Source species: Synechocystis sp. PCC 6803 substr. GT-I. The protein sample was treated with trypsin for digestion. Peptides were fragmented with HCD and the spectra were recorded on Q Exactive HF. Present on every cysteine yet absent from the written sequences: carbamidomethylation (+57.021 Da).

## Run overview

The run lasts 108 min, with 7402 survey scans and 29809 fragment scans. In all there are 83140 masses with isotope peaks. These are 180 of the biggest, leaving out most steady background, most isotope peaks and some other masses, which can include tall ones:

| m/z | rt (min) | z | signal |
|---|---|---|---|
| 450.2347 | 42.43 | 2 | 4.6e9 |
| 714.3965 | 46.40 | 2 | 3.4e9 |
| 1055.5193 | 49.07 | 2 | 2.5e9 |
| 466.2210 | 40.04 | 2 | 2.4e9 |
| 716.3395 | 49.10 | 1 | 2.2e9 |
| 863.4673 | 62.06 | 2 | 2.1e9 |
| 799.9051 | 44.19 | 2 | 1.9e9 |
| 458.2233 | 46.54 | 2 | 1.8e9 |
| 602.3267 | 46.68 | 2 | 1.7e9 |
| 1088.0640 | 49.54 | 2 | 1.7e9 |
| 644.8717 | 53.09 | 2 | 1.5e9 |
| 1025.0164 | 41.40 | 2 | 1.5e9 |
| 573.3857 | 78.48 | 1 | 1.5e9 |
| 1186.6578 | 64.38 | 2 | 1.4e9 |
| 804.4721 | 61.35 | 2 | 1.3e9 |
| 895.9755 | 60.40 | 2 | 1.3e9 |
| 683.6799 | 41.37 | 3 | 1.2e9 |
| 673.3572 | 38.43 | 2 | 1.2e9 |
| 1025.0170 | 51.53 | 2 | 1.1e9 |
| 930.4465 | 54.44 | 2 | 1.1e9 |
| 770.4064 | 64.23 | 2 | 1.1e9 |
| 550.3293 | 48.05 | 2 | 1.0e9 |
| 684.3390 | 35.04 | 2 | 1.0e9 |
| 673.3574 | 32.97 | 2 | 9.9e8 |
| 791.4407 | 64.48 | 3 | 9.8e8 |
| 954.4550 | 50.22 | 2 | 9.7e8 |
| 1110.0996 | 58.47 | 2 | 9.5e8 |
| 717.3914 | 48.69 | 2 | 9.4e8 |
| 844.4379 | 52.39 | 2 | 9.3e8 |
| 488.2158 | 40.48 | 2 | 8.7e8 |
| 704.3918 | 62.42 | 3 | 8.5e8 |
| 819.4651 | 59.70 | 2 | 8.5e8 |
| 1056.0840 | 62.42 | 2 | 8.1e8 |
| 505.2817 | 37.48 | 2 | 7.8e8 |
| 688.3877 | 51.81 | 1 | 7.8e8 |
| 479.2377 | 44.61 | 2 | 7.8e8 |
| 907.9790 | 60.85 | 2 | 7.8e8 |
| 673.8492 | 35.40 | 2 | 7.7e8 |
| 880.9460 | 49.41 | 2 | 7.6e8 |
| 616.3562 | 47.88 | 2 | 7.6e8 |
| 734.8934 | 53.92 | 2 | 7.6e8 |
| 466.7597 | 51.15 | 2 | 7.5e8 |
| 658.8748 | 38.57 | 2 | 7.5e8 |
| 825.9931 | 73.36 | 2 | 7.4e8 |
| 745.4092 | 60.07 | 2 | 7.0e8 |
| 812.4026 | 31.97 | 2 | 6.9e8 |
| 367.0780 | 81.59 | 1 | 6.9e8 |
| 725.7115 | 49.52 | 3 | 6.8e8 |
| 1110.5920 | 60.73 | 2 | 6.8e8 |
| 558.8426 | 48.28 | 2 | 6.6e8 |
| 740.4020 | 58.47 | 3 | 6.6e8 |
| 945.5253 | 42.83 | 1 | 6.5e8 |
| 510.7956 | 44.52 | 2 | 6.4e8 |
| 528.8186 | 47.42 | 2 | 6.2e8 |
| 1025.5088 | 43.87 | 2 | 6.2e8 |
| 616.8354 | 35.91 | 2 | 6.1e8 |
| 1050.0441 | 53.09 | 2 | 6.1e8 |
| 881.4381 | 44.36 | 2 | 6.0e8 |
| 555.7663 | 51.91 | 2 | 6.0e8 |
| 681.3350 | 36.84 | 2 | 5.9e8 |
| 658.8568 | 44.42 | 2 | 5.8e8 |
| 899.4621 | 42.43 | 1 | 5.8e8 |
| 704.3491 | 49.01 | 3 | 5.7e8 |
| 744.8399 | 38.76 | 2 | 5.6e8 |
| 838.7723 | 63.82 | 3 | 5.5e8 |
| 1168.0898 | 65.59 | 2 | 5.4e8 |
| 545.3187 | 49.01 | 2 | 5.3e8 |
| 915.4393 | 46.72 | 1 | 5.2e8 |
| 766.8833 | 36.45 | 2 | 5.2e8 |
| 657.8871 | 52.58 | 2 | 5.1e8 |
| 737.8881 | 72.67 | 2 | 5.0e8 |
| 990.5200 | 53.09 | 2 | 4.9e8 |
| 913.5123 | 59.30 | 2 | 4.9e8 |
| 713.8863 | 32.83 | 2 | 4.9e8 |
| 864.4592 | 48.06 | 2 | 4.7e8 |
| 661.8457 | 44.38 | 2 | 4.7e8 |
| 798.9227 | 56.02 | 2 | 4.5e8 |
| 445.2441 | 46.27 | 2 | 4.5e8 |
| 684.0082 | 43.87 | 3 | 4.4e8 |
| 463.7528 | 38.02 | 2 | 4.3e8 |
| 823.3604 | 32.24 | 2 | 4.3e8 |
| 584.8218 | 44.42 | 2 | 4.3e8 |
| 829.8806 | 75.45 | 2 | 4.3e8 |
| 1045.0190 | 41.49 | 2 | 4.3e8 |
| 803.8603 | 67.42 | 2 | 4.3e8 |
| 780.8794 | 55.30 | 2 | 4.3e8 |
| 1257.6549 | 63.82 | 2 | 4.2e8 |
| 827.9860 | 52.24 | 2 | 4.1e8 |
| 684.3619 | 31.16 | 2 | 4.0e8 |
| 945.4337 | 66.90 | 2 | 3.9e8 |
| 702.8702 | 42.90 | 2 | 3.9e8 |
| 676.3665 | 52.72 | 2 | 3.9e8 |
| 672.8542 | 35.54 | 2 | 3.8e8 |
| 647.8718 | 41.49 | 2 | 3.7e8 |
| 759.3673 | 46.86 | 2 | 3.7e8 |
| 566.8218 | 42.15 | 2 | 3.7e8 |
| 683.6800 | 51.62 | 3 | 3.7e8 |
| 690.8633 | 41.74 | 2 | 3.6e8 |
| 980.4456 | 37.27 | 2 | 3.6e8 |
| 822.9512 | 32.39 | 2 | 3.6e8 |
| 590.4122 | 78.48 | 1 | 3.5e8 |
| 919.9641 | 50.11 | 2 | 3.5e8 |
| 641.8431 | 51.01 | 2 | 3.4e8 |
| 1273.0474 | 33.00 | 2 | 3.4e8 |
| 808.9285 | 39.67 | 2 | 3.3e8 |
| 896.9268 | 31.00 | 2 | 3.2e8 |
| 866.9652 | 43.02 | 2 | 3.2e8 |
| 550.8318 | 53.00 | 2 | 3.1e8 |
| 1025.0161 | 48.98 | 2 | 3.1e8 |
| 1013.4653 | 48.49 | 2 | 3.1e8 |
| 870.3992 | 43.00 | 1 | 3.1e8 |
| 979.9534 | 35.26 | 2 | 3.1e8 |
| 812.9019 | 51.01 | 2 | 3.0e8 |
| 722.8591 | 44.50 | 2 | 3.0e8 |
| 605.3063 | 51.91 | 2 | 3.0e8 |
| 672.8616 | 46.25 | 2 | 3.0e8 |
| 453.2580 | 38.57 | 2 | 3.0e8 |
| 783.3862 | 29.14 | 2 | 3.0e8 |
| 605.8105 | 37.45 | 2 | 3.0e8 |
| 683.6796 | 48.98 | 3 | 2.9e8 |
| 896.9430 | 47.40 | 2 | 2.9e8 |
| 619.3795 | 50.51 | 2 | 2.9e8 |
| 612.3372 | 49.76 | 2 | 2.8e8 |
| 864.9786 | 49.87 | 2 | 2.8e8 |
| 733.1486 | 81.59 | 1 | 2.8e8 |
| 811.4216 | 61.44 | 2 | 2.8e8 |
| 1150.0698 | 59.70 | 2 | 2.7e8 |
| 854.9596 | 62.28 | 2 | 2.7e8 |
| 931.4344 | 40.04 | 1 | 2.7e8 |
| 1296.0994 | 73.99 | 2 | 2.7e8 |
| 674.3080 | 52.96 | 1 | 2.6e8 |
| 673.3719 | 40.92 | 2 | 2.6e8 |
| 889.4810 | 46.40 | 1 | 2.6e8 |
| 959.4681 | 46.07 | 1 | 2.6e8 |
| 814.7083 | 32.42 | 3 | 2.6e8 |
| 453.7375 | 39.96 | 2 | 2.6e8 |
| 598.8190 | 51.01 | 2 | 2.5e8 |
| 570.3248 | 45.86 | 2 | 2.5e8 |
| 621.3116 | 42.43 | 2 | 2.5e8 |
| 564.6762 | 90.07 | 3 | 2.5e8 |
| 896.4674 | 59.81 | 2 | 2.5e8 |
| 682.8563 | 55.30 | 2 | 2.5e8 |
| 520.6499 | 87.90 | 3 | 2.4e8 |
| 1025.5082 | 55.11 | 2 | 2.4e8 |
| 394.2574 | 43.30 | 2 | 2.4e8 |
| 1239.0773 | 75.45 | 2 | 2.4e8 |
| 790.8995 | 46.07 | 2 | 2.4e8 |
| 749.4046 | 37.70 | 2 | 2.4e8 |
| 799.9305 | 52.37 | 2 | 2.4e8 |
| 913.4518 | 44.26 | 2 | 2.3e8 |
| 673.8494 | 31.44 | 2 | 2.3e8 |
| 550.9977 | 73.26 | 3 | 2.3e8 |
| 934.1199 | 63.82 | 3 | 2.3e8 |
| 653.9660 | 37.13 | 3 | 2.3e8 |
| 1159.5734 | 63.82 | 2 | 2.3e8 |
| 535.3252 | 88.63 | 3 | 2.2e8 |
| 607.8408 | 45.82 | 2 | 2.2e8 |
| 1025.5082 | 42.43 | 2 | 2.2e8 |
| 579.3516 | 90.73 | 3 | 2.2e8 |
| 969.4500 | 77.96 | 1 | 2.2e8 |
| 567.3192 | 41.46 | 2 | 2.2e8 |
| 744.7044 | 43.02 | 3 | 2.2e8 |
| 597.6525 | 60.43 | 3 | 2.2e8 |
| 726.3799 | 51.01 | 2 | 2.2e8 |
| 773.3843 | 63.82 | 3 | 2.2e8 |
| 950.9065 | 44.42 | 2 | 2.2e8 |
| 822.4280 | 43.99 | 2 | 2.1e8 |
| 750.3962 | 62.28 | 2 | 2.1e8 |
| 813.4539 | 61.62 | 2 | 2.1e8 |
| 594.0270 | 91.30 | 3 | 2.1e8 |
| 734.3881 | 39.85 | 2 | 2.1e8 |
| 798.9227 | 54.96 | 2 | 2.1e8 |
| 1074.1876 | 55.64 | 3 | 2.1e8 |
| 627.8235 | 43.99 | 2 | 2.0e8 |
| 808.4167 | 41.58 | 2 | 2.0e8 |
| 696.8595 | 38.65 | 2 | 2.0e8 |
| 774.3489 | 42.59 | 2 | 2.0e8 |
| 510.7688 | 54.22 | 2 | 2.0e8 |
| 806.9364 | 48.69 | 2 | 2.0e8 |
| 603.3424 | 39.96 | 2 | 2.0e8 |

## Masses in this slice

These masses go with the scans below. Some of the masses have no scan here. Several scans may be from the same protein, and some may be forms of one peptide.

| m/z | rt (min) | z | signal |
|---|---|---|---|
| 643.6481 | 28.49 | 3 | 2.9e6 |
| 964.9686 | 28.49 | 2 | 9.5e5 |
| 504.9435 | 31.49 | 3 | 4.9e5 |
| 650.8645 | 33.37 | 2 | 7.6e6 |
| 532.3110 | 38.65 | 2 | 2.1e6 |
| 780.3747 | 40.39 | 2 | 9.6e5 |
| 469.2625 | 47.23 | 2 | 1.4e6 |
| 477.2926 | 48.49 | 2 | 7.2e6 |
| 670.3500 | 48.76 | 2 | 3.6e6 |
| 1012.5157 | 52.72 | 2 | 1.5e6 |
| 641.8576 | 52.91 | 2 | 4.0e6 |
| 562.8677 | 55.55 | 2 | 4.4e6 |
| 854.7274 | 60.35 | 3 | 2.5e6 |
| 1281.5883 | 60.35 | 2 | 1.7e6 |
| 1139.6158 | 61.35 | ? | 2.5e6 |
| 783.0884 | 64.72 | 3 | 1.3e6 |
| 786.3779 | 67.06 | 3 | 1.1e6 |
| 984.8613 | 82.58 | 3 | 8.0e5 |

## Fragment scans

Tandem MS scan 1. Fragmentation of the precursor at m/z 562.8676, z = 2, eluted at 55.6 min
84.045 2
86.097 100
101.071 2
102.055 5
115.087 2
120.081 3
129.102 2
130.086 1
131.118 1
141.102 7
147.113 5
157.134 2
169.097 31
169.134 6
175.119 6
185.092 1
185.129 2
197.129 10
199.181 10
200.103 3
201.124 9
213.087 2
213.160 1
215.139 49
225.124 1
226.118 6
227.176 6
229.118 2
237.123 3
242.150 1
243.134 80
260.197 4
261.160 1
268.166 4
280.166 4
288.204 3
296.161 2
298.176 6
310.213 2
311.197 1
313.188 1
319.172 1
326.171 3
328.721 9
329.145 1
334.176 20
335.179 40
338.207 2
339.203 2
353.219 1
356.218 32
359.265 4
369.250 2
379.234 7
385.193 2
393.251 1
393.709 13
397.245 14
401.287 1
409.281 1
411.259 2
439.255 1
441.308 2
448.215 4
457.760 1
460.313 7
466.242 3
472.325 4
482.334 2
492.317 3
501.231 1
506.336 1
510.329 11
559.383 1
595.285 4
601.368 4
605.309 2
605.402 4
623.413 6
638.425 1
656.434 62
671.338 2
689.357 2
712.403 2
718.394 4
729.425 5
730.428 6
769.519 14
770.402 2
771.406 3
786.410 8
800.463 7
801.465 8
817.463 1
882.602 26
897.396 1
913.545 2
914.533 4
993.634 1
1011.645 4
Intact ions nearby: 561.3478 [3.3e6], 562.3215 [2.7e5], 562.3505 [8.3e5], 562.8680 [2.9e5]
Possible identities:
1. LELLPVTVIK - 0.99
Fragment matches:
m/z 147.11: y1 +K
m/z 260.20: y2 +I
m/z 359.27: y3 +V
m/z 460.31: y4 +T
m/z 559.38: y5 +V
m/z 656.43: y6 +P
m/z 328.72: y6(2+)
m/z 769.52: y7 +L
m/z 882.60: y8 +L
m/z 1011.65: y9 +E
m/z 243.13: b2 +LE
m/z 356.22: b3 +L
m/z 129.10: y1-18
m/z 130.09: y1-17
m/z 638.43: y6-18
m/z 993.63: y9-18
m/z 225.12: b2-18
m/z 338.21: b3-18
m/z 215.14: a2
m/z 169.13: internal PV-28
m/z 197.13: internal PV
m/z 199.18: internal LL-28
m/z 201.12: internal VT
m/z 213.16: internal VI
m/z 227.18: internal LL
m/z 280.17: internal PVT-18
m/z 298.18: internal PVT
m/z 310.21: internal LPV
m/z 397.25: internal PVTV
m/z 411.26: internal LPVT
m/z 510.33: internal PVTVI
m/z 84.05: imm(E-18)
m/z 86.10: imm(L/I)
m/z 102.06: imm(E)

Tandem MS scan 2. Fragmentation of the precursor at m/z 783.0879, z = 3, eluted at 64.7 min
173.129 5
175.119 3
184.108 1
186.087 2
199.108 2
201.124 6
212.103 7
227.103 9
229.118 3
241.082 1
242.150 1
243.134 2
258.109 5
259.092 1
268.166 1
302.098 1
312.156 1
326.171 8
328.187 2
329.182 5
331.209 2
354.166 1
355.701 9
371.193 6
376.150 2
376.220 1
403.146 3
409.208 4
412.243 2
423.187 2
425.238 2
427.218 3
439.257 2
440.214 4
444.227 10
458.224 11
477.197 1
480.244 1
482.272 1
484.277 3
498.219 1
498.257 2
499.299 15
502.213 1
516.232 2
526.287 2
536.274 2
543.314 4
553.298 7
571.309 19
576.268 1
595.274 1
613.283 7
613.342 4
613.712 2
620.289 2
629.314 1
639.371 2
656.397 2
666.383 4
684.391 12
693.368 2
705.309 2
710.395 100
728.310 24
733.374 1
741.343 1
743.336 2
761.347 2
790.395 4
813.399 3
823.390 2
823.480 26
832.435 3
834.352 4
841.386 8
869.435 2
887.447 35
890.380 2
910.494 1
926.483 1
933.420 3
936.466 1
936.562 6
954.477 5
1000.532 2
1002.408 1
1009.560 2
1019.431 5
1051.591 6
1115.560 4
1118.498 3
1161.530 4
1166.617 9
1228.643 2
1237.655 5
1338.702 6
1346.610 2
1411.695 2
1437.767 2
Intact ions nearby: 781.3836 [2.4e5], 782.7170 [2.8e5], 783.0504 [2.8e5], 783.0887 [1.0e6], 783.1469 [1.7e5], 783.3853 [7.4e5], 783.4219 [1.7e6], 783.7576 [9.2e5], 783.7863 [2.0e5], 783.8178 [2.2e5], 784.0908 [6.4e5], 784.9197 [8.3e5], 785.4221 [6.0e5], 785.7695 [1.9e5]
Possible identities:
1. SLQELIPEVTADDILPNPAGVR - 0.99
Fragment matches:
m/z 175.12: y1 +R
m/z 331.21: y3 +GV
m/z 499.30: y5 +PA
m/z 613.34: y6 +N
m/z 710.40: y7 +P
m/z 355.70: y7(2+)
m/z 823.48: y8 +L
m/z 412.24: y8(2+)
m/z 936.56: y9 +I
m/z 1051.59: y10 +D
m/z 1166.62: y11 +D
m/z 1237.66: y12 +A
m/z 1338.70: y13 +T
m/z 1437.77: y14 +V
m/z 832.44: y16(2+) +PE
m/z 201.12: b2 +SL
m/z 329.18: b3 +Q
m/z 458.22: b4 +E
m/z 571.31: b5 +L
m/z 684.39: b6 +I
m/z 910.49: b8 +PE
m/z 1009.56: b9 +V
m/z 1411.70: b13
m/z 482.27: y5-17
m/z 693.37: y7-17
m/z 312.16: b3-17
m/z 440.21: b4-18
m/z 553.30: b5-18
m/z 666.38: b6-18
m/z 173.13: a2
m/z 543.31: a5
m/z 656.40: a6
m/z 184.11: internal PN-28
m/z 199.11: internal PE-28
m/z 212.10: internal PN
m/z 227.10: internal PE
m/z 229.12: internal EV
m/z 242.15: internal LQ
m/z 243.13: internal EL
m/z 258.11: internal QE
m/z 302.10: internal ADD
m/z 326.17: internal PEV
m/z 371.19: internal LQE
m/z 403.15: internal TADD
m/z 427.22: internal PEVT
m/z 439.26: internal IPEV
m/z 484.28: internal LQEL
m/z 498.26: internal PEVTA
m/z 613.28: internal PEVTAD

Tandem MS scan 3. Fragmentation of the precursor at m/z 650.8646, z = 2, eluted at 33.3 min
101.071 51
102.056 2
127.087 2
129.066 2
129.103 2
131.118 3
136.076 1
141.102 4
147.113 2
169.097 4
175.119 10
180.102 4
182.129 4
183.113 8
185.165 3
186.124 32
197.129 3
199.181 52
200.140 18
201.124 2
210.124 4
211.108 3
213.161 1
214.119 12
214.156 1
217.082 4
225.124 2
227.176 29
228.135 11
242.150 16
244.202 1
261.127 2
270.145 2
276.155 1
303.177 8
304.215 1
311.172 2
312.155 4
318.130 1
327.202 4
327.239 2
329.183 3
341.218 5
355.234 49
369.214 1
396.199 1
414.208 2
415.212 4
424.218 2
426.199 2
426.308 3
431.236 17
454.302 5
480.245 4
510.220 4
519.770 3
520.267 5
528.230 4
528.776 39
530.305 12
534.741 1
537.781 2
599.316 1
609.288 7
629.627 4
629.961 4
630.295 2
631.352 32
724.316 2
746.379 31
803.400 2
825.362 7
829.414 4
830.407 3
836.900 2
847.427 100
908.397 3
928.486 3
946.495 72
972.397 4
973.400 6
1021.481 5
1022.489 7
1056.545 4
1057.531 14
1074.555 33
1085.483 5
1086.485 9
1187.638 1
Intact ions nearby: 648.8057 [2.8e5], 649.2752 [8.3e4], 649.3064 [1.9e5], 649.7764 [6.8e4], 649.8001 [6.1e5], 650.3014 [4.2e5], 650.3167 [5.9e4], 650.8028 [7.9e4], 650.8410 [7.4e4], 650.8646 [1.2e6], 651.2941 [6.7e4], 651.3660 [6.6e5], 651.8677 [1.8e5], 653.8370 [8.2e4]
Possible identities:
1. LLQVTDTVQQR - 0.99
Fragment matches:
m/z 175.12: y1 +R
m/z 303.18: y2 +Q
m/z 431.24: y3 +Q
m/z 530.31: y4 +V
m/z 631.35: y5 +T
m/z 746.38: y6 +D
m/z 847.43: y7 +T
m/z 424.22: y7(2+)
m/z 946.50: y8 +V
m/z 1074.56: y9 +Q
m/z 537.78: y9(2+)
m/z 1187.64: y10 +L
m/z 227.18: b2 +LL
m/z 355.23: b3 +Q
m/z 454.30: b4 +V
m/z 414.21: y3-17
m/z 829.41: y7-18
m/z 830.41: y7-17
m/z 415.21: y7-18(2+)
m/z 928.49: y8-18
m/z 1056.55: y9-18
m/z 1057.53: y9-17
m/z 528.78: y9-18(2+)
m/z 199.18: a2
m/z 327.24: a3
m/z 426.31: a4
m/z 183.11: internal VT-18
m/z 200.14: internal QV-28
m/z 201.12: internal VT
m/z 214.16: internal LQ-28
m/z 217.08: internal TD
m/z 228.14: internal QV
m/z 242.15: internal LQ
m/z 311.17: internal QVT-18
m/z 318.13: internal TDT
m/z 329.18: internal QVT
m/z 341.22: internal LQV
m/z 101.07: imm(Q)
Likely co-fragmented peptide: NVLM(+15.99)TDEGFEK, 2+, precursor 649.80. Ions: y1 147.11, b2 214.12, y2 276.16, b3 327.20, y4 480.25, y5 609.29, y6 724.32, y7 825.36, y8 972.40, y9 1085.48

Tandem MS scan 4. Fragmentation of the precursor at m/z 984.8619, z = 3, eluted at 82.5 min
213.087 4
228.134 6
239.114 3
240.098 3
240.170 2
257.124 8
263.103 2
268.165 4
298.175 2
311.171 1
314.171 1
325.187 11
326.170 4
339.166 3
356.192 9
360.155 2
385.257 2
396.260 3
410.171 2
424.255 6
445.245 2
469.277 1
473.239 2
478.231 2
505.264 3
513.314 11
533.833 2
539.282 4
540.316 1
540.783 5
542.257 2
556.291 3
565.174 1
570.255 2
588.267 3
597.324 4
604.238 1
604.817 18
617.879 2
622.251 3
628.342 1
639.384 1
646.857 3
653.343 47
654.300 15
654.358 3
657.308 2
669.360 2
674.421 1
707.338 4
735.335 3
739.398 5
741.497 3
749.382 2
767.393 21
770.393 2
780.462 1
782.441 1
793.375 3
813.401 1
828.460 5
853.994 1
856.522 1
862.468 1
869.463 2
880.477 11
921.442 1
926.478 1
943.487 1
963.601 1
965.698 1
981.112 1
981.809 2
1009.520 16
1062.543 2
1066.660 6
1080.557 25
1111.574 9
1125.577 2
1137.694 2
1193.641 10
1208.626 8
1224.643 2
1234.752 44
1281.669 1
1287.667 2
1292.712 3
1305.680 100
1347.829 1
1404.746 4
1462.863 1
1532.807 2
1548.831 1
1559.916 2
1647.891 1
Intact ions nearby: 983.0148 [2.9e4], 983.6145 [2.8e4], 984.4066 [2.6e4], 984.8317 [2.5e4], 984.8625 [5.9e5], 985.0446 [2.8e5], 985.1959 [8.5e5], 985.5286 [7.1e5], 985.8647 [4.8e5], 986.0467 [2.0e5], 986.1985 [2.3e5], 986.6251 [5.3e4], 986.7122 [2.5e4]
Possible identities:
1. (+26.02)-AGIGVDDILEAIVQQVPPPADTVDQPLR - 0.85
Fragment matches:
m/z 385.26: y3 +PLR
m/z 513.31: y4 +Q
m/z 628.34: y5 +D
m/z 828.46: y7 +TV
m/z 943.49: y8 +D
m/z 1111.57: y10 +PA
m/z 556.29: y10(2+)
m/z 1208.63: y11 +P
m/z 604.82: y11(2+)
m/z 1305.68: y12 +P
m/z 653.34: y12(2+)
m/z 1404.75: y13 +V
m/z 1532.81: y14 +Q
m/z 268.17: b3 +(+26.02)-AGI
m/z 325.19: b4 +G
m/z 424.26: b5 +V
m/z 539.28: b6 +D
m/z 767.39: b8 +DI
m/z 880.48: b9 +L
m/z 1009.52: b10 +E
m/z 1080.56: b11 +A
m/z 1193.64: b12 +I
m/z 1292.71: b13 +V
m/z 1548.83: b15 +QQ
m/z 1647.89: b16 +V
m/z 1287.67: y12-18
m/z 749.38: b8-18
m/z 862.47: b9-18
m/z 1062.54: b11-18
m/z 240.17: a3
m/z 396.26: a5
m/z 739.40: a8
m/z 228.13: internal VQ
m/z 257.12: internal QQ
m/z 314.17: internal LEA
m/z 356.19: internal VQQ
m/z 469.28: internal IVQQ
m/z 478.23: internal PPPAD

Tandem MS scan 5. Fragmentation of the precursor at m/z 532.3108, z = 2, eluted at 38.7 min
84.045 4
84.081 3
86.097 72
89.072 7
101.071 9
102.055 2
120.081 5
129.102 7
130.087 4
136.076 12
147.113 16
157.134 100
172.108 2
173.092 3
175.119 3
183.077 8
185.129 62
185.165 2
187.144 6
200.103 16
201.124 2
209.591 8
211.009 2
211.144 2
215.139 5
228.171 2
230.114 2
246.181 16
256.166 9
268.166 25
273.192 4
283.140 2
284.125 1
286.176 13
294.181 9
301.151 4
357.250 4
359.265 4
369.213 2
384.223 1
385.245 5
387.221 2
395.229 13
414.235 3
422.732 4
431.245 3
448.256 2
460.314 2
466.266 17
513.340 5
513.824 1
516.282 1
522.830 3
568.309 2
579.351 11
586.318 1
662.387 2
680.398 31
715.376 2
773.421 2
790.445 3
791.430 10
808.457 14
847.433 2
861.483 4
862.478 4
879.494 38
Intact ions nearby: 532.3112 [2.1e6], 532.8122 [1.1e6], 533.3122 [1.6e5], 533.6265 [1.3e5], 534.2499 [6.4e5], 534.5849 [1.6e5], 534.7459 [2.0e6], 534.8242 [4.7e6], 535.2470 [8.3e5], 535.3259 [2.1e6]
Possible identities:
1. ALAQTIATFK - 0.99
Fragment matches:
m/z 147.11: y1 +K
m/z 294.18: y2 +F
m/z 395.23: y3 +T
m/z 466.27: y4 +A
m/z 579.35: y5 +I
m/z 680.40: y6 +T
m/z 808.46: y7 +Q
m/z 879.49: y8 +A
m/z 185.13: b2 +AL
m/z 256.17: b3 +A
m/z 384.22: b4 +Q
m/z 129.10: y1-18
m/z 130.09: y1-17
m/z 448.26: y4-18
m/z 662.39: y6-18
m/z 790.45: y7-18
m/z 791.43: y7-17
m/z 861.48: y8-18
m/z 431.25: y8-18(2+)
m/z 157.13: a2
m/z 228.17: a3
m/z 172.11: internal AQ-28
m/z 173.09: internal AT
m/z 187.14: internal TI-28
m/z 200.10: internal AQ
m/z 215.14: internal TI
m/z 230.11: internal QT
m/z 268.17: internal TIA-18
m/z 283.14: internal AQT-18
m/z 286.18: internal TIA
m/z 301.15: internal AQT
m/z 387.22: internal TIAT
m/z 414.24: internal LAQT
m/z 84.05: imm(Q-17)
m/z 84.08: imm(K-17)
m/z 86.10: imm(L/I)
m/z 101.07: imm(Q)
m/z 120.08: imm(F)

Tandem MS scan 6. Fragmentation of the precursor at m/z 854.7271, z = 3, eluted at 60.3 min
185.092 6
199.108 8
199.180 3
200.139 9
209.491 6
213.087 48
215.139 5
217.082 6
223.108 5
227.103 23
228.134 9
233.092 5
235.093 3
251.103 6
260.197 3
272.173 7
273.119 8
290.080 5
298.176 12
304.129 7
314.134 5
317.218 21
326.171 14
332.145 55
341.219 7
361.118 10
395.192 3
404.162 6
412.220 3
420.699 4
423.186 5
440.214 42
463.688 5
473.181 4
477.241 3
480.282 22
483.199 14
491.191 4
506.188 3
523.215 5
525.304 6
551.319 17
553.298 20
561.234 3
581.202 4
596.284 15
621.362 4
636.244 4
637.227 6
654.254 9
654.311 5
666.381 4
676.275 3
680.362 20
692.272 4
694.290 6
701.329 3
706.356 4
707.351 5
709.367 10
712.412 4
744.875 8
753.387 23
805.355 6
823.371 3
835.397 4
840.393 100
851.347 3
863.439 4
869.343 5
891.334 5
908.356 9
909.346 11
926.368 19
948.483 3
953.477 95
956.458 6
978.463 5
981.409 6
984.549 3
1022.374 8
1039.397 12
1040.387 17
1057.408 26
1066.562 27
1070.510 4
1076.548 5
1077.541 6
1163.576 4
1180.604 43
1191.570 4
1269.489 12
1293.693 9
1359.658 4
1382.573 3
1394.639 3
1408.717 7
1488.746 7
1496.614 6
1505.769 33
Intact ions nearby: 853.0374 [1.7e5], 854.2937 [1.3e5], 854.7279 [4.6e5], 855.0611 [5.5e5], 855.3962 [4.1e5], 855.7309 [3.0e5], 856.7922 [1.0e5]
Possible identities:
1. YSASNMSQGMPDINLLCEAYGIK - 0.99
Fragment matches:
m/z 260.20: y2 +IK
m/z 317.22: y3 +G
m/z 480.28: y4 +Y
m/z 551.32: y5 +A
m/z 680.36: y6 +E
m/z 840.39: y7 +C
m/z 420.70: y7(2+)
m/z 953.48: y8 +L
m/z 477.24: y8(2+)
m/z 1066.56: y9 +L
m/z 1180.60: y10 +N
m/z 1293.69: y11 +I
m/z 1408.72: y12 +D
m/z 1505.77: y13 +P
m/z 753.39: y13(2+)
m/z 251.10: b2 +YS
m/z 523.22: b5 +ASN
m/z 654.25: b6 +M
m/z 869.34: b8 +SQ
m/z 926.37: b9 +G
m/z 1057.41: b10 +M
m/z 1269.49: b12 +PD
m/z 1382.57: b13 +I
m/z 1496.61: b14 +N
m/z 823.37: y7-17
m/z 1163.58: y10-17
m/z 1488.75: y13-17
m/z 744.88: y13-17(2+)
m/z 233.09: b2-18
m/z 304.13: b3-18
m/z 506.19: b5-17
m/z 636.24: b6-18
m/z 637.23: b6-17
m/z 908.36: b9-18
m/z 909.35: b9-17
m/z 1039.40: b10-18
m/z 1040.39: b10-17
m/z 223.11: a2
m/z 185.09: internal PD-28
m/z 200.14: internal IN-28
m/z 213.09: internal PD
m/z 228.13: internal IN
m/z 273.12: internal ASN
m/z 290.08: internal CE
m/z 326.17: internal PDI
m/z 341.22: internal INL
m/z 361.12: internal CEA
m/z 404.16: internal ASNM
m/z 440.21: internal PDIN
m/z 553.30: internal PDINL
m/z 666.38: internal PDINLL

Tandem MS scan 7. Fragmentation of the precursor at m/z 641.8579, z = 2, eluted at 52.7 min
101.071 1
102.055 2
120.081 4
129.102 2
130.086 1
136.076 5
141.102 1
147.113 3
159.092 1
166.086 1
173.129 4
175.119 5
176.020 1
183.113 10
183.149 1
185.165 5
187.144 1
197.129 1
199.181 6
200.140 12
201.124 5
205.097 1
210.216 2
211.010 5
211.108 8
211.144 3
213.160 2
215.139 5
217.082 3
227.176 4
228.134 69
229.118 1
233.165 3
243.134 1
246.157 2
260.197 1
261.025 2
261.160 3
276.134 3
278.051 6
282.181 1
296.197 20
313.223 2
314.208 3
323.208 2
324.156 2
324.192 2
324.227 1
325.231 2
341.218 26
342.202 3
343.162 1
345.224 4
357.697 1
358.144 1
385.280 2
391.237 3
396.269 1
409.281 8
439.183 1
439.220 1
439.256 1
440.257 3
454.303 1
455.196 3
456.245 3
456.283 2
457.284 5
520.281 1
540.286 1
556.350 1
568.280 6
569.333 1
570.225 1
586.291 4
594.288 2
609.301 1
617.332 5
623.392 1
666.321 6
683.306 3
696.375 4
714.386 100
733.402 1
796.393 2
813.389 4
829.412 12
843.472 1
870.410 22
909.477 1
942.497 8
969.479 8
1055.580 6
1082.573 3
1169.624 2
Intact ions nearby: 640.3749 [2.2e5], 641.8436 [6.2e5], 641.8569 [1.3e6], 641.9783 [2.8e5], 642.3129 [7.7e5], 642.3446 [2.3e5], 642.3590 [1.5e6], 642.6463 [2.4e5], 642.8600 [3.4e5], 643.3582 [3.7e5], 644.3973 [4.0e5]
Possible identities:
1. INLLDPPEMIK - 0.99
Fragment matches:
m/z 147.11: y1 +K
m/z 260.20: y2 +I
m/z 391.24: y3 +M
m/z 520.28: y4 +E
m/z 617.33: y5 +P
m/z 714.39: y6 +P
m/z 357.70: y6(2+)
m/z 829.41: y7 +D
m/z 942.50: y8 +L
m/z 1055.58: y9 +L
m/z 1169.62: y10 +N
m/z 228.13: b2 +IN
m/z 341.22: b3 +L
m/z 454.30: b4 +L
m/z 569.33: b5 +D
m/z 129.10: y1-18
m/z 130.09: y1-17
m/z 696.38: y6-18
m/z 211.11: b2-17
m/z 323.21: b3-18
m/z 324.19: b3-17
m/z 200.14: a2
m/z 313.22: a3
m/z 199.18: internal LL-28
m/z 201.12: internal LD-28
m/z 227.18: internal LL
m/z 229.12: internal LD
m/z 324.16: internal PPE
m/z 342.20: internal LLD
m/z 358.14: internal PEM
m/z 439.18: internal DPPE
m/z 439.26: internal LLDP
m/z 455.20: internal PPEM
m/z 456.25: internal NLLD
m/z 568.28: internal PPEMI
m/z 102.06: imm(E)

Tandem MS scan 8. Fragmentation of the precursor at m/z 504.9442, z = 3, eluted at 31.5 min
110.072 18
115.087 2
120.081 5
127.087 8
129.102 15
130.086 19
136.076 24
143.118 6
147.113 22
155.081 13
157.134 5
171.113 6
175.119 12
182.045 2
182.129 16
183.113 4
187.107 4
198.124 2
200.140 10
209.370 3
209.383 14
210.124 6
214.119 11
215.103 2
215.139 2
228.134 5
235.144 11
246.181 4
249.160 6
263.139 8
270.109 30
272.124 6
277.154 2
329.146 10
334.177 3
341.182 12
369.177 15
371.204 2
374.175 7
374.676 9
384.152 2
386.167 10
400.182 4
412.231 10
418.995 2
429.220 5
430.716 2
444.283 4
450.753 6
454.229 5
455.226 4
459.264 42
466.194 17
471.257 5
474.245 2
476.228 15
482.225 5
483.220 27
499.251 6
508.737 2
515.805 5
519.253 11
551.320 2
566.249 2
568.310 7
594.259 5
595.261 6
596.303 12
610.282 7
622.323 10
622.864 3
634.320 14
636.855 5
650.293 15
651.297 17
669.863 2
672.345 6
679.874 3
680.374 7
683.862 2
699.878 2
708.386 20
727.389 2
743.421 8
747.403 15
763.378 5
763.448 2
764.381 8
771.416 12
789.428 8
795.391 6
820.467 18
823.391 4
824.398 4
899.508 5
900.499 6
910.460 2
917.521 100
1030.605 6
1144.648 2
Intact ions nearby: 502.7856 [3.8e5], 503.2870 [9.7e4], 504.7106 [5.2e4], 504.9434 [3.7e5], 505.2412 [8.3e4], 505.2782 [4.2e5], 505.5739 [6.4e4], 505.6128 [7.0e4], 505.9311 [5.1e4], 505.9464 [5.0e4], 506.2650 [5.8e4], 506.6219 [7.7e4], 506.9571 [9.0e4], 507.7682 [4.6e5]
Possible identities:
1. PGDVNLPGYRPTVK - 0.99
Fragment matches:
m/z 147.11: y1 +K
m/z 246.18: y2 +V
m/z 444.28: y4 +PT
m/z 763.45: y6 +YR
m/z 820.47: y7 +G
m/z 917.52: y8 +P
m/z 459.26: y8(2+)
m/z 1030.61: y9 +L
m/z 515.81: y9(2+)
m/z 1144.65: y10 +N
m/z 679.87: y12(2+) +DV
m/z 708.39: y13(2+) +G
m/z 155.08: b2 +PG
m/z 270.11: b3 +D
m/z 369.18: b4 +V
m/z 483.22: b5 +N
m/z 596.30: b6 +L
m/z 634.32: b12(2+)
m/z 683.86: b13(2+) +V
m/z 129.10: y1-18
m/z 130.09: y1-17
m/z 899.51: y8-18
m/z 900.50: y8-17
m/z 450.75: y8-17(2+)
m/z 699.88: y13-17(2+)
m/z 466.19: b5-17
m/z 127.09: a2
m/z 341.18: a4
m/z 455.23: a5
m/z 568.31: a6
m/z 187.11: internal DV-28
m/z 200.14: internal NL-28
m/z 214.12: internal VN
m/z 215.10: internal DV
m/z 228.13: internal NL
m/z 272.12: internal GDV
m/z 329.15: internal DVN
m/z 386.17: internal GDVN
m/z 474.25: internal PGYR
m/z 672.35: internal PGYRPT
m/z 136.08: imm(Y)

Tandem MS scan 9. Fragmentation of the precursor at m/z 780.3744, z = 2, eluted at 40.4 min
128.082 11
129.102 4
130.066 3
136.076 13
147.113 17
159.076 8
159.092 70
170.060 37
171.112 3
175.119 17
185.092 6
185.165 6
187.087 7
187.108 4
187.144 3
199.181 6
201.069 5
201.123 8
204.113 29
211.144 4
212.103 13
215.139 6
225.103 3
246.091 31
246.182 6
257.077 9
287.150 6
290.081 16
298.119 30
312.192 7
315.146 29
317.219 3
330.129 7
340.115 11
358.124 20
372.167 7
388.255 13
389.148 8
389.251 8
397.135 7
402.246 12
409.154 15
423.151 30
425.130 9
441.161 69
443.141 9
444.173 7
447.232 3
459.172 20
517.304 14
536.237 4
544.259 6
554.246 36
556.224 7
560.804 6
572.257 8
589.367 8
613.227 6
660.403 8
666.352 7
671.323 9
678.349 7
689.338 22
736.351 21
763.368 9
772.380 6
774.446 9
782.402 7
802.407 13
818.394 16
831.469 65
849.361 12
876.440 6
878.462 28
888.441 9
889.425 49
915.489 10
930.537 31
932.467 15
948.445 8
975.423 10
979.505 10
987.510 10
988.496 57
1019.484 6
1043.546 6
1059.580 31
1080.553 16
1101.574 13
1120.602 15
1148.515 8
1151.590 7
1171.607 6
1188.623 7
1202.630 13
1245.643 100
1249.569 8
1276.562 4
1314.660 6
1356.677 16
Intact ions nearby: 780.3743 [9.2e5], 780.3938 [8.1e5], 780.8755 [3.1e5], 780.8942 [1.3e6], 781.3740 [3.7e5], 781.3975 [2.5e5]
Possible identities:
1. MNYATTPTAFVESK - 0.90
Fragment matches:
m/z 147.11: y1 +K
m/z 878.46: y8
m/z 979.51: y9 +T
m/z 1080.55: y10 +T
m/z 1151.59: y11 +A
m/z 1314.66: y12 +Y
m/z 246.09: b2 +MN
m/z 409.15: b3 +Y
m/z 129.10: y1-18
m/z 136.08: imm(Y)

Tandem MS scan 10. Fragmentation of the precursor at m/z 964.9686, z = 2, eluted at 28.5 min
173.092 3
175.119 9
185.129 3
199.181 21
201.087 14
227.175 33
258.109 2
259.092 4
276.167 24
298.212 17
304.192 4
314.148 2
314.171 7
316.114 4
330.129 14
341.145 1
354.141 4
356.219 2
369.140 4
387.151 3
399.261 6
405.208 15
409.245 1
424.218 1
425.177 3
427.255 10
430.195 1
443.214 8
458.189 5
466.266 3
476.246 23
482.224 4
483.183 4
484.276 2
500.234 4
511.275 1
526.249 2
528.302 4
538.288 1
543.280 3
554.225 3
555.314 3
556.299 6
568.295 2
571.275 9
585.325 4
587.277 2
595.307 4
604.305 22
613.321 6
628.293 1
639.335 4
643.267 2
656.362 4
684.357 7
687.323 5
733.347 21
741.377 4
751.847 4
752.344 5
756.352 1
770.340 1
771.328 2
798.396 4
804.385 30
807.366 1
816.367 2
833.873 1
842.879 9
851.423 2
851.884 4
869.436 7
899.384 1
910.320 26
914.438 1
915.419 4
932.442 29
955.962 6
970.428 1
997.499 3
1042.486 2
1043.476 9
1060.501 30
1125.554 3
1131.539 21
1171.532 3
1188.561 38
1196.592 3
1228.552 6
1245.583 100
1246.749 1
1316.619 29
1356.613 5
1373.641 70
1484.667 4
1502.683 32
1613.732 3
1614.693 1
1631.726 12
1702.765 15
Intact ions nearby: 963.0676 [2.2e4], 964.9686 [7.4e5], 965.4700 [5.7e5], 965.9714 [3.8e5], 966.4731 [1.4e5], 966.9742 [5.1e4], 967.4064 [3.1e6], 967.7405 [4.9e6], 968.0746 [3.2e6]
Possible identities:
1. LLAEEGAGGAQQAEQAETR - 0.99
Fragment matches:
m/z 175.12: y1 +R
m/z 276.17: y2 +T
m/z 405.21: y3 +E
m/z 476.25: y4 +A
m/z 604.31: y5 +Q
m/z 733.35: y6 +E
m/z 804.39: y7 +A
m/z 932.44: y8 +Q
m/z 1060.50: y9 +Q
m/z 1131.54: y10 +A
m/z 1188.56: y11 +G
m/z 1245.58: y12 +G
m/z 1316.62: y13 +A
m/z 1373.64: y14 +G
m/z 687.32: y14(2+)
m/z 1502.68: y15 +E
m/z 751.85: y15(2+)
m/z 1631.73: y16 +E
m/z 816.37: y16(2+)
m/z 1702.77: y17 +A
m/z 851.88: y17(2+)
m/z 227.18: b2 +LL
m/z 298.21: b3 +A
m/z 427.26: b4 +E
m/z 556.30: b5 +E
m/z 613.32: b6 +G
m/z 684.36: b7 +A
m/z 741.38: b8 +G
m/z 798.40: b9 +G
m/z 869.44: b10 +A
m/z 997.50: b11 +Q
m/z 1125.55: b12 +Q
m/z 1196.59: b13 +A
m/z 587.28: y5-17
m/z 914.44: y8-18
m/z 915.42: y8-17
m/z 1042.49: y9-18
m/z 1043.48: y9-17
m/z 1171.53: y11-17
m/z 1228.55: y12-17
m/z 1356.61: y14-17
m/z 1484.67: y15-18
m/z 1614.69: y16-17
m/z 807.37: y16-18(2+)
m/z 842.88: y17-18(2+)
m/z 409.25: b4-18
m/z 538.29: b5-18
m/z 595.31: b6-18
m/z 851.42: b10-18
m/z 199.18: a2
m/z 399.26: a4
m/z 528.30: a5
m/z 585.33: a6
m/z 656.36: a7
m/z 955.96: p-18(2+)
m/z 173.09: internal AE-28
m/z 185.13: internal LA
m/z 201.09: internal AE
m/z 258.11: internal EQ
m/z 259.09: internal EE
m/z 314.15: internal GGAQ
m/z 314.17: internal LAE
m/z 316.11: internal EEG
m/z 330.13: internal AEE
m/z 387.15: internal AEEG
m/z 430.20: internal QAET
m/z 443.21: internal LAEE
m/z 458.19: internal EQAE
m/z 752.34: y15(2+) 13C

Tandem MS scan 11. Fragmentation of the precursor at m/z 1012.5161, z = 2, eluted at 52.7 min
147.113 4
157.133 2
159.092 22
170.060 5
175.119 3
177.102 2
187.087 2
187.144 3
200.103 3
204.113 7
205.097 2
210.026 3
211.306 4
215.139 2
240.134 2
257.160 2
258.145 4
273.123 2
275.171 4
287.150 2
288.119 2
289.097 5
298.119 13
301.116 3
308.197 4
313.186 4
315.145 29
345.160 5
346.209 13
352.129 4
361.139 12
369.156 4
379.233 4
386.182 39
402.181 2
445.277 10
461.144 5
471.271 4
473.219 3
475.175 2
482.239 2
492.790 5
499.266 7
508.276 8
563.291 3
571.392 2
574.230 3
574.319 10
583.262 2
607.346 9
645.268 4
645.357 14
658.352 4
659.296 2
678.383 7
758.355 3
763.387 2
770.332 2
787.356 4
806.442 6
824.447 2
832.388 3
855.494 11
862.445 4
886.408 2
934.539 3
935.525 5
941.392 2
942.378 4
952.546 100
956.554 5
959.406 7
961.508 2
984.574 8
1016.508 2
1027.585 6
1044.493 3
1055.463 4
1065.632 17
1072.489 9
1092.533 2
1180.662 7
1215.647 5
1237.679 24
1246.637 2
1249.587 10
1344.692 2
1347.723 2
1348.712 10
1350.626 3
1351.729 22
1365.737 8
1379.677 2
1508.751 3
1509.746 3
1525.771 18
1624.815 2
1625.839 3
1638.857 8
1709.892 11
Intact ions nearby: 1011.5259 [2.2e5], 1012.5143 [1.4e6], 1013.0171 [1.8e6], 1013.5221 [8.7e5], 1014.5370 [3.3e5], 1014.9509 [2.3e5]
Possible identities:
1. WQALCQGDLPPIAEVAQK - 0.99
Fragment matches:
m/z 147.11: y1 +K
m/z 275.17: y2 +Q
m/z 346.21: y3 +A
m/z 445.28: y4 +V
m/z 574.32: y5 +E
m/z 645.36: y6 +A
m/z 855.49: y8 +PI
m/z 952.55: y9 +P
m/z 1065.63: y10 +L
m/z 1180.66: y11 +D
m/z 1237.68: y12 +G
m/z 1365.74: y13 +Q
m/z 1525.77: y14 +C
m/z 763.39: y14(2+)
m/z 1638.86: y15 +L
m/z 1709.89: y16 +A
m/z 315.15: b2 +WQ
m/z 386.18: b3 +A
m/z 499.27: b4 +L
m/z 659.30: b5 +C
m/z 787.36: b6 +Q
m/z 959.41: b8 +GD
m/z 1072.49: b9 +L
m/z 1379.68: b12 +PPI
m/z 257.16: y2-18
m/z 258.15: y2-17
m/z 934.54: y9-18
m/z 935.53: y9-17
m/z 1347.72: y13-18
m/z 1348.71: y13-17
m/z 1508.75: y14-17
m/z 298.12: b2-17
m/z 369.16: b3-17
m/z 482.24: b4-17
m/z 770.33: b6-17
m/z 941.39: b8-18
m/z 942.38: b8-17
m/z 1055.46: b9-17
m/z 287.15: a2
m/z 471.27: a4
m/z 1044.49: a9
m/z 200.10: internal QA
m/z 289.10: internal CQ
m/z 301.12: internal QGD
m/z 308.20: internal LPP
m/z 313.19: internal QAL
m/z 345.16: internal ALC
m/z 379.23: internal PPIA
m/z 402.18: internal LCQ
m/z 461.14: internal CQGD
m/z 473.22: internal QALC
m/z 508.28: internal PPIAE
m/z 607.35: internal PPIAEV
m/z 159.09: imm(W)
m/z 1509.75: y14-17 13C

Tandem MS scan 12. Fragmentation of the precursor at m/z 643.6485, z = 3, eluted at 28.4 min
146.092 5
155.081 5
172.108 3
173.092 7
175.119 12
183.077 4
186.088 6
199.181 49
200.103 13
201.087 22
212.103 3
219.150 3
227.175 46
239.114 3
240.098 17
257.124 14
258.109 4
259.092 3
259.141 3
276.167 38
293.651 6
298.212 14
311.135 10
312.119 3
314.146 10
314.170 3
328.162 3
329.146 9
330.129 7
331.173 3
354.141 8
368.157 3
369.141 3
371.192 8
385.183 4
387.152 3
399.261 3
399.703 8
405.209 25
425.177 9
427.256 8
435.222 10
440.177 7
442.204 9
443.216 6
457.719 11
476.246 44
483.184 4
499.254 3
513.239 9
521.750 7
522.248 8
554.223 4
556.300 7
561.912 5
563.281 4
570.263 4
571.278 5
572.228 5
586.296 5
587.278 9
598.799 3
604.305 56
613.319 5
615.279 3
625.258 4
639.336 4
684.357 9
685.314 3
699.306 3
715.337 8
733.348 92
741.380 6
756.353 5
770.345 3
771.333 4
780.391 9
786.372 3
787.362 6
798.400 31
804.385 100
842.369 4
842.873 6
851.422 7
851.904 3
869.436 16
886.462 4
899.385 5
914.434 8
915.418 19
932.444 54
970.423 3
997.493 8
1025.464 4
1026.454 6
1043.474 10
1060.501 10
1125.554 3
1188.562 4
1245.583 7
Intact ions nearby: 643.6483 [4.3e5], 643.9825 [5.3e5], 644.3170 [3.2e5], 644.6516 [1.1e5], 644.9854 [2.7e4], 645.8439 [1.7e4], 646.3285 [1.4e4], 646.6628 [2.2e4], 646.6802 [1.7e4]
The same neutral mass as scan 10, in a different charge state and at about the same time. Recurring here: scan 10's y4, y5, y6, y7, y8, y9, y11 and y12.
Possible identities:
1. LLAEEGAGGAQQAEQAETR - 0.99
Fragment matches:
m/z 175.12: y1 +R
m/z 276.17: y2 +T
m/z 405.21: y3 +E
m/z 476.25: y4 +A
m/z 604.31: y5 +Q
m/z 733.35: y6 +E
m/z 804.39: y7 +A
m/z 932.44: y8 +Q
m/z 1060.50: y9 +Q
m/z 1188.56: y11 +GA
m/z 1245.58: y12 +G
m/z 227.18: b2 +LL
m/z 298.21: b3 +A
m/z 427.26: b4 +E
m/z 556.30: b5 +E
m/z 613.32: b6 +G
m/z 684.36: b7 +A
m/z 741.38: b8 +G
m/z 798.40: b9 +G
m/z 869.44: b10 +A
m/z 997.49: b11 +Q
m/z 1125.55: b12 +Q
m/z 259.14: y2-17
m/z 586.30: y5-18
m/z 587.28: y5-17
m/z 293.65: y5-18(2+)
m/z 715.34: y6-18
m/z 786.37: y7-18
m/z 787.36: y7-17
m/z 914.43: y8-18
m/z 915.42: y8-17
m/z 457.72: y8-18(2+)
m/z 1043.47: y9-17
m/z 521.75: y9-18(2+)
m/z 842.87: y17-18(2+)
m/z 780.39: b9-18
m/z 851.42: b10-18
m/z 199.18: a2
m/z 399.26: a4
m/z 172.11: internal AQ-28
m/z 173.09: internal AE-28
m/z 183.08: internal AE-18
m/z 186.09: internal GAG
m/z 200.10: internal AQ
m/z 201.09: internal AE
m/z 240.10: internal EQ-18
m/z 257.12: internal QQ
m/z 258.11: internal EQ
m/z 259.09: internal EE
m/z 311.14: internal QAE-18
m/z 312.12: internal AEE-18
m/z 314.15: internal GGAQ
m/z 314.17: internal LAE
m/z 328.16: internal AQQ
m/z 329.15: internal QAE
m/z 330.13: internal AEE
m/z 385.18: internal GAQQ
m/z 387.15: internal AEEG
m/z 443.22: internal LAEE
m/z 522.25: y9-18(2+) 13C

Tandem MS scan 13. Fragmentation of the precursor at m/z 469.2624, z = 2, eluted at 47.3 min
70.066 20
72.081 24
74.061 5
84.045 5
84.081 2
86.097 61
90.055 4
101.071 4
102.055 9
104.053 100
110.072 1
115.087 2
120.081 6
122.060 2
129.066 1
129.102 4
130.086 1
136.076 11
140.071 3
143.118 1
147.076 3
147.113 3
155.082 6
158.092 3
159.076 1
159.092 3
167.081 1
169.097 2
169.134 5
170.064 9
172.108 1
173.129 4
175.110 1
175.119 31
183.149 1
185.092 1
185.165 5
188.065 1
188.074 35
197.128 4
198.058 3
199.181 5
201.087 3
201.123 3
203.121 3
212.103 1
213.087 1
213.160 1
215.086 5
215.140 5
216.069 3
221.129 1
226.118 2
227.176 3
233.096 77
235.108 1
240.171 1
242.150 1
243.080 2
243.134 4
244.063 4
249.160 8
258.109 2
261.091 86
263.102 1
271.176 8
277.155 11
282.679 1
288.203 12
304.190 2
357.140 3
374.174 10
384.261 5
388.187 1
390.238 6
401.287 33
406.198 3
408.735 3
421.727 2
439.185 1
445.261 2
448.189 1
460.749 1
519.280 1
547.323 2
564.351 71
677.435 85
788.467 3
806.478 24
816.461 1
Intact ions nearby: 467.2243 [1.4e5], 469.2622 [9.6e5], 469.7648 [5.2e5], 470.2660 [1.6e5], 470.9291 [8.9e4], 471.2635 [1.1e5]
Possible identities:
1. MELYLIR - 0.99
Fragment matches:
m/z 175.12: y1 +R
m/z 288.20: y2 +I
m/z 401.29: y3 +L
m/z 564.35: y4 +Y
m/z 282.68: y4(2+)
m/z 677.44: y5 +L
m/z 806.48: y6 +E
m/z 261.09: b2 +ME
m/z 374.17: b3 +L
m/z 158.09: y1-17
m/z 271.18: y2-17
m/z 384.26: y3-17
m/z 547.32: y4-17
m/z 788.47: y6-18
m/z 243.08: b2-18
m/z 233.10: a2
m/z 460.75: p-17(2+)
m/z 199.18: internal LI-28
m/z 215.14: internal EL-28
m/z 227.18: internal LI
m/z 243.13: internal EL
m/z 249.16: internal LY-28
m/z 277.16: internal LY
m/z 388.19: internal ELY-18
m/z 390.24: internal LYL
m/z 406.20: internal ELY
m/z 519.28: internal ELYL
m/z 84.05: imm(E-18)
m/z 86.10: imm(L/I)
m/z 102.06: imm(E)
m/z 104.05: imm(M)
m/z 136.08: imm(Y)

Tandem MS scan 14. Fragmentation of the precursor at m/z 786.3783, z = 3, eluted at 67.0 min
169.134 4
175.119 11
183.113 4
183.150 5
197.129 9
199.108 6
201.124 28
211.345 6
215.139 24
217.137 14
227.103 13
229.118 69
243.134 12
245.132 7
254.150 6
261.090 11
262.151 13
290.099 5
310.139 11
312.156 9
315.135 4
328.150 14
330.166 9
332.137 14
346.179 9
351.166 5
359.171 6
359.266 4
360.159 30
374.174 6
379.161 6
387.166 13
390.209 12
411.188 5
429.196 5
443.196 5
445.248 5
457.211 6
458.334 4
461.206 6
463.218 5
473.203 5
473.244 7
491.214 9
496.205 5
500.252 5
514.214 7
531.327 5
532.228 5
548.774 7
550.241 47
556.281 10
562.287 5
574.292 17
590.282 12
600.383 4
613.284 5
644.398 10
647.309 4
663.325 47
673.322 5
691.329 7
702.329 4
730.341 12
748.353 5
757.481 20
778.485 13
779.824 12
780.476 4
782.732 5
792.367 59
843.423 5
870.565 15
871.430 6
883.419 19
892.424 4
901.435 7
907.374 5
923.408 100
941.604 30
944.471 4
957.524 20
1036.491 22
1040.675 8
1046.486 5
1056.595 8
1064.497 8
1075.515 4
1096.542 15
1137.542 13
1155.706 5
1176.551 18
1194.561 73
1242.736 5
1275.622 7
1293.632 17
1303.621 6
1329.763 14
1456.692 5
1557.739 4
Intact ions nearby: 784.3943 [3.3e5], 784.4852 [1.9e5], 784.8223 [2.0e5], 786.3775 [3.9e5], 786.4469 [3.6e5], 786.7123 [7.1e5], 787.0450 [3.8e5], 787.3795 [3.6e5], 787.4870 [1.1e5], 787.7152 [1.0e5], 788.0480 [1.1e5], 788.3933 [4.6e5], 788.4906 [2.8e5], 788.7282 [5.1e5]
Possible identities:
1. VEMITPETYVGTLMELCQSR - 0.99
Fragment matches:
m/z 175.12: y1 +R
m/z 262.15: y2 +S
m/z 390.21: y3 +Q
m/z 550.24: y4 +C
m/z 663.33: y5 +L
m/z 792.37: y6 +E
m/z 923.41: y7 +M
m/z 1036.49: y8 +L
m/z 1137.54: y9 +T
m/z 1194.56: y10 +G
m/z 1293.63: y11 +V
m/z 1456.69: y12 +Y
m/z 1557.74: y13 +T
m/z 892.42: y15(2+) +PE
m/z 229.12: b2 +VE
m/z 360.16: b3 +M
m/z 473.24: b4 +I
m/z 574.29: b5 +T
m/z 901.44: b8 +PET
m/z 1064.50: b9 +Y
m/z 532.23: y4-18
m/z 1176.55: y10-18
m/z 1275.62: y11-18
m/z 556.28: b5-18
m/z 883.42: b8-18
m/z 1046.49: b9-18
m/z 1303.62: b12-18
m/z 201.12: a2
m/z 445.25: a4
m/z 197.13: internal IT-18
m/z 199.11: internal TP
m/z 215.14: internal IT
m/z 217.14: internal MI-28
m/z 227.10: internal PE
m/z 243.13: internal EL
m/z 245.13: internal MI
m/z 261.09: internal EM
m/z 310.14: internal TPE-18
m/z 328.15: internal TPE
m/z 346.18: internal MIT
m/z 374.17: internal EMI
m/z 429.20: internal TPET
m/z 491.21: internal PETY
m/z 590.28: internal PETYV
m/z 647.31: internal PETYVG

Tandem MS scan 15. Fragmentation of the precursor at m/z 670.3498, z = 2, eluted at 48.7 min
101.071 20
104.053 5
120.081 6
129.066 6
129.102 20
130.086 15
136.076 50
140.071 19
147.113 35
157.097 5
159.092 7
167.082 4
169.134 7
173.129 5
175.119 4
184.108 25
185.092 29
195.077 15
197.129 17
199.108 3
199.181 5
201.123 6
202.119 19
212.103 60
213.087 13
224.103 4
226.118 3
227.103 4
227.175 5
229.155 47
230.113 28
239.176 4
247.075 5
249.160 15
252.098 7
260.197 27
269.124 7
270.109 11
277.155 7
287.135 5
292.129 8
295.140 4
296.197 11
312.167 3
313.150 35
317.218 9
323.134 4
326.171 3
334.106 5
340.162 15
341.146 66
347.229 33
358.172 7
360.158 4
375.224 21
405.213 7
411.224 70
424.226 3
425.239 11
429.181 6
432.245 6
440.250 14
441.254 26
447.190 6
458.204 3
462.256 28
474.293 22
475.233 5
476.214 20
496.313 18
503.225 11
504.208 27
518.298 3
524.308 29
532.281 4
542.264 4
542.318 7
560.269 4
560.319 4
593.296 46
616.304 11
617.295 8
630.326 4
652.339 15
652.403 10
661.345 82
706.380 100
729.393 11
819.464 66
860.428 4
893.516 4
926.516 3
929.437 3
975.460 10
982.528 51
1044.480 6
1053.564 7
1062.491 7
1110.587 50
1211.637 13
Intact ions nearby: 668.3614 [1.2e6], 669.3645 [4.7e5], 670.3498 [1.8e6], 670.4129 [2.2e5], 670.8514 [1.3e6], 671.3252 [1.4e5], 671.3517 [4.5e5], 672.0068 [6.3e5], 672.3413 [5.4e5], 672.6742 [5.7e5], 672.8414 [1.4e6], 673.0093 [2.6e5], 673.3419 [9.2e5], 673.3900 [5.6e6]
Possible identities:
1. QTGAYILMDSLK - 0.99
Fragment matches:
m/z 147.11: y1 +K
m/z 260.20: y2 +L
m/z 347.23: y3 +S
m/z 462.26: y4 +D
m/z 593.30: y5 +M
m/z 706.38: y6 +L
m/z 819.46: y7 +I
m/z 982.53: y8 +Y
m/z 1053.56: y9 +A
m/z 1110.59: y10 +G
m/z 1211.64: y11 +T
m/z 230.11: b2 +QT
m/z 287.14: b3 +G
m/z 358.17: b4 +A
m/z 129.10: y1-18
m/z 130.09: y1-17
m/z 212.10: b2-18
m/z 213.09: b2-17
m/z 269.12: b3-18
m/z 270.11: b3-17
m/z 340.16: b4-18
m/z 341.15: b4-17
m/z 503.23: b5-18
m/z 504.21: b5-17
m/z 616.30: b6-18
m/z 617.30: b6-17
m/z 729.39: b7-18
m/z 860.43: b8-18
m/z 975.46: b9-18
m/z 1062.49: b10-18
m/z 101.07: a1
m/z 202.12: a2
m/z 661.35: p-18(2+)
m/z 129.07: internal GA
m/z 173.13: internal SL-28
m/z 199.18: internal IL-28
m/z 201.12: internal SL
m/z 227.18: internal IL
m/z 247.08: internal MD
m/z 249.16: internal YI-28
m/z 277.16: internal YI
m/z 292.13: internal GAY
m/z 334.11: internal MDS
m/z 360.16: internal LMD
m/z 405.21: internal GAYI
m/z 447.19: internal LMDS
m/z 104.05: imm(M)
m/z 136.08: imm(Y)

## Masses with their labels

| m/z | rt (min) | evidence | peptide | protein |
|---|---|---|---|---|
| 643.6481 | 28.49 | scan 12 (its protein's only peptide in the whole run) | LLAEEGAGGAQQAEQAETR | Sll0141 protein (P74462) (rests on one peptide) |
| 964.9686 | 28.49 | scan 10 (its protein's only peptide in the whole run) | LLAEEGAGGAQQAEQAETR | Sll0141 protein (P74462) (rests on one peptide) |
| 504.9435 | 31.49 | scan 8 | PGDVNLPGYRPTVK | ilvG |
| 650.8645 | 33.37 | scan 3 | LLQVTDTVQQR | lepA |
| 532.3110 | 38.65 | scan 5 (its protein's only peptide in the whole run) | ALAQTIATFK | im30 (rests on one peptide) |
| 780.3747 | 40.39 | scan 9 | MNYATTPTAFVESK | Sll0659 protein (Q55984) |
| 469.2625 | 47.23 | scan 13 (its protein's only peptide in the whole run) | MELYLIR | sll0400 (rests on one peptide) |
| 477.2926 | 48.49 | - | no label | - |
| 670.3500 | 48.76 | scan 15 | QTGAYILMDSLK | ilvG |
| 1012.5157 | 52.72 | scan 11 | WQALCQGDLPPIAEVAQK | Sll0659 protein (Q55984) |
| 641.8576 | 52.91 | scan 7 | INLLDPPEMIK | trpS |
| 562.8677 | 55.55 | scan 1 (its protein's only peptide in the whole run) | LELLPVTVIK | nrdR (rests on one peptide) |
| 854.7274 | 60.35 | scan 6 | YSASNMSQGMPDINLLCEAYGIK | ilvG |
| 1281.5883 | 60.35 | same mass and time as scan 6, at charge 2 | YSASNMSQGMPDINLLCEAYGIK | ilvG |
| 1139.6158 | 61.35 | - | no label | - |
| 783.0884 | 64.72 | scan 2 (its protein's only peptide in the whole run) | SLQELIPEVTADDILPNPAGVR | Sll1495 protein (P74590) (rests on one peptide) |
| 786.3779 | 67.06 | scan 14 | VEMITPETYVGTLMELCQSR | lepA |
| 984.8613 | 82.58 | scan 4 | (+26.02)-AGIGVDDILEAIVQQVPPPADTVDQPLR | lepA |

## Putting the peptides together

- Scans 3, 4 and 14: 3 peptides of Elongation factor 4 (lepA, P74751). These scans cover residues 29-39, 170-197 and 411-430 of its 603 residues.
- Scans 6, 8 and 15: 3 peptides of Acetolactate synthase (ilvG, P73913). These scans cover residues 21-32, 197-210 and 511-533 of its 621 residues.
- Scans 9 and 11: 2 peptides of Sll0659 protein (sll0659, Q55984). These scans cover residues 1-14 and 33-50 of its 522 residues.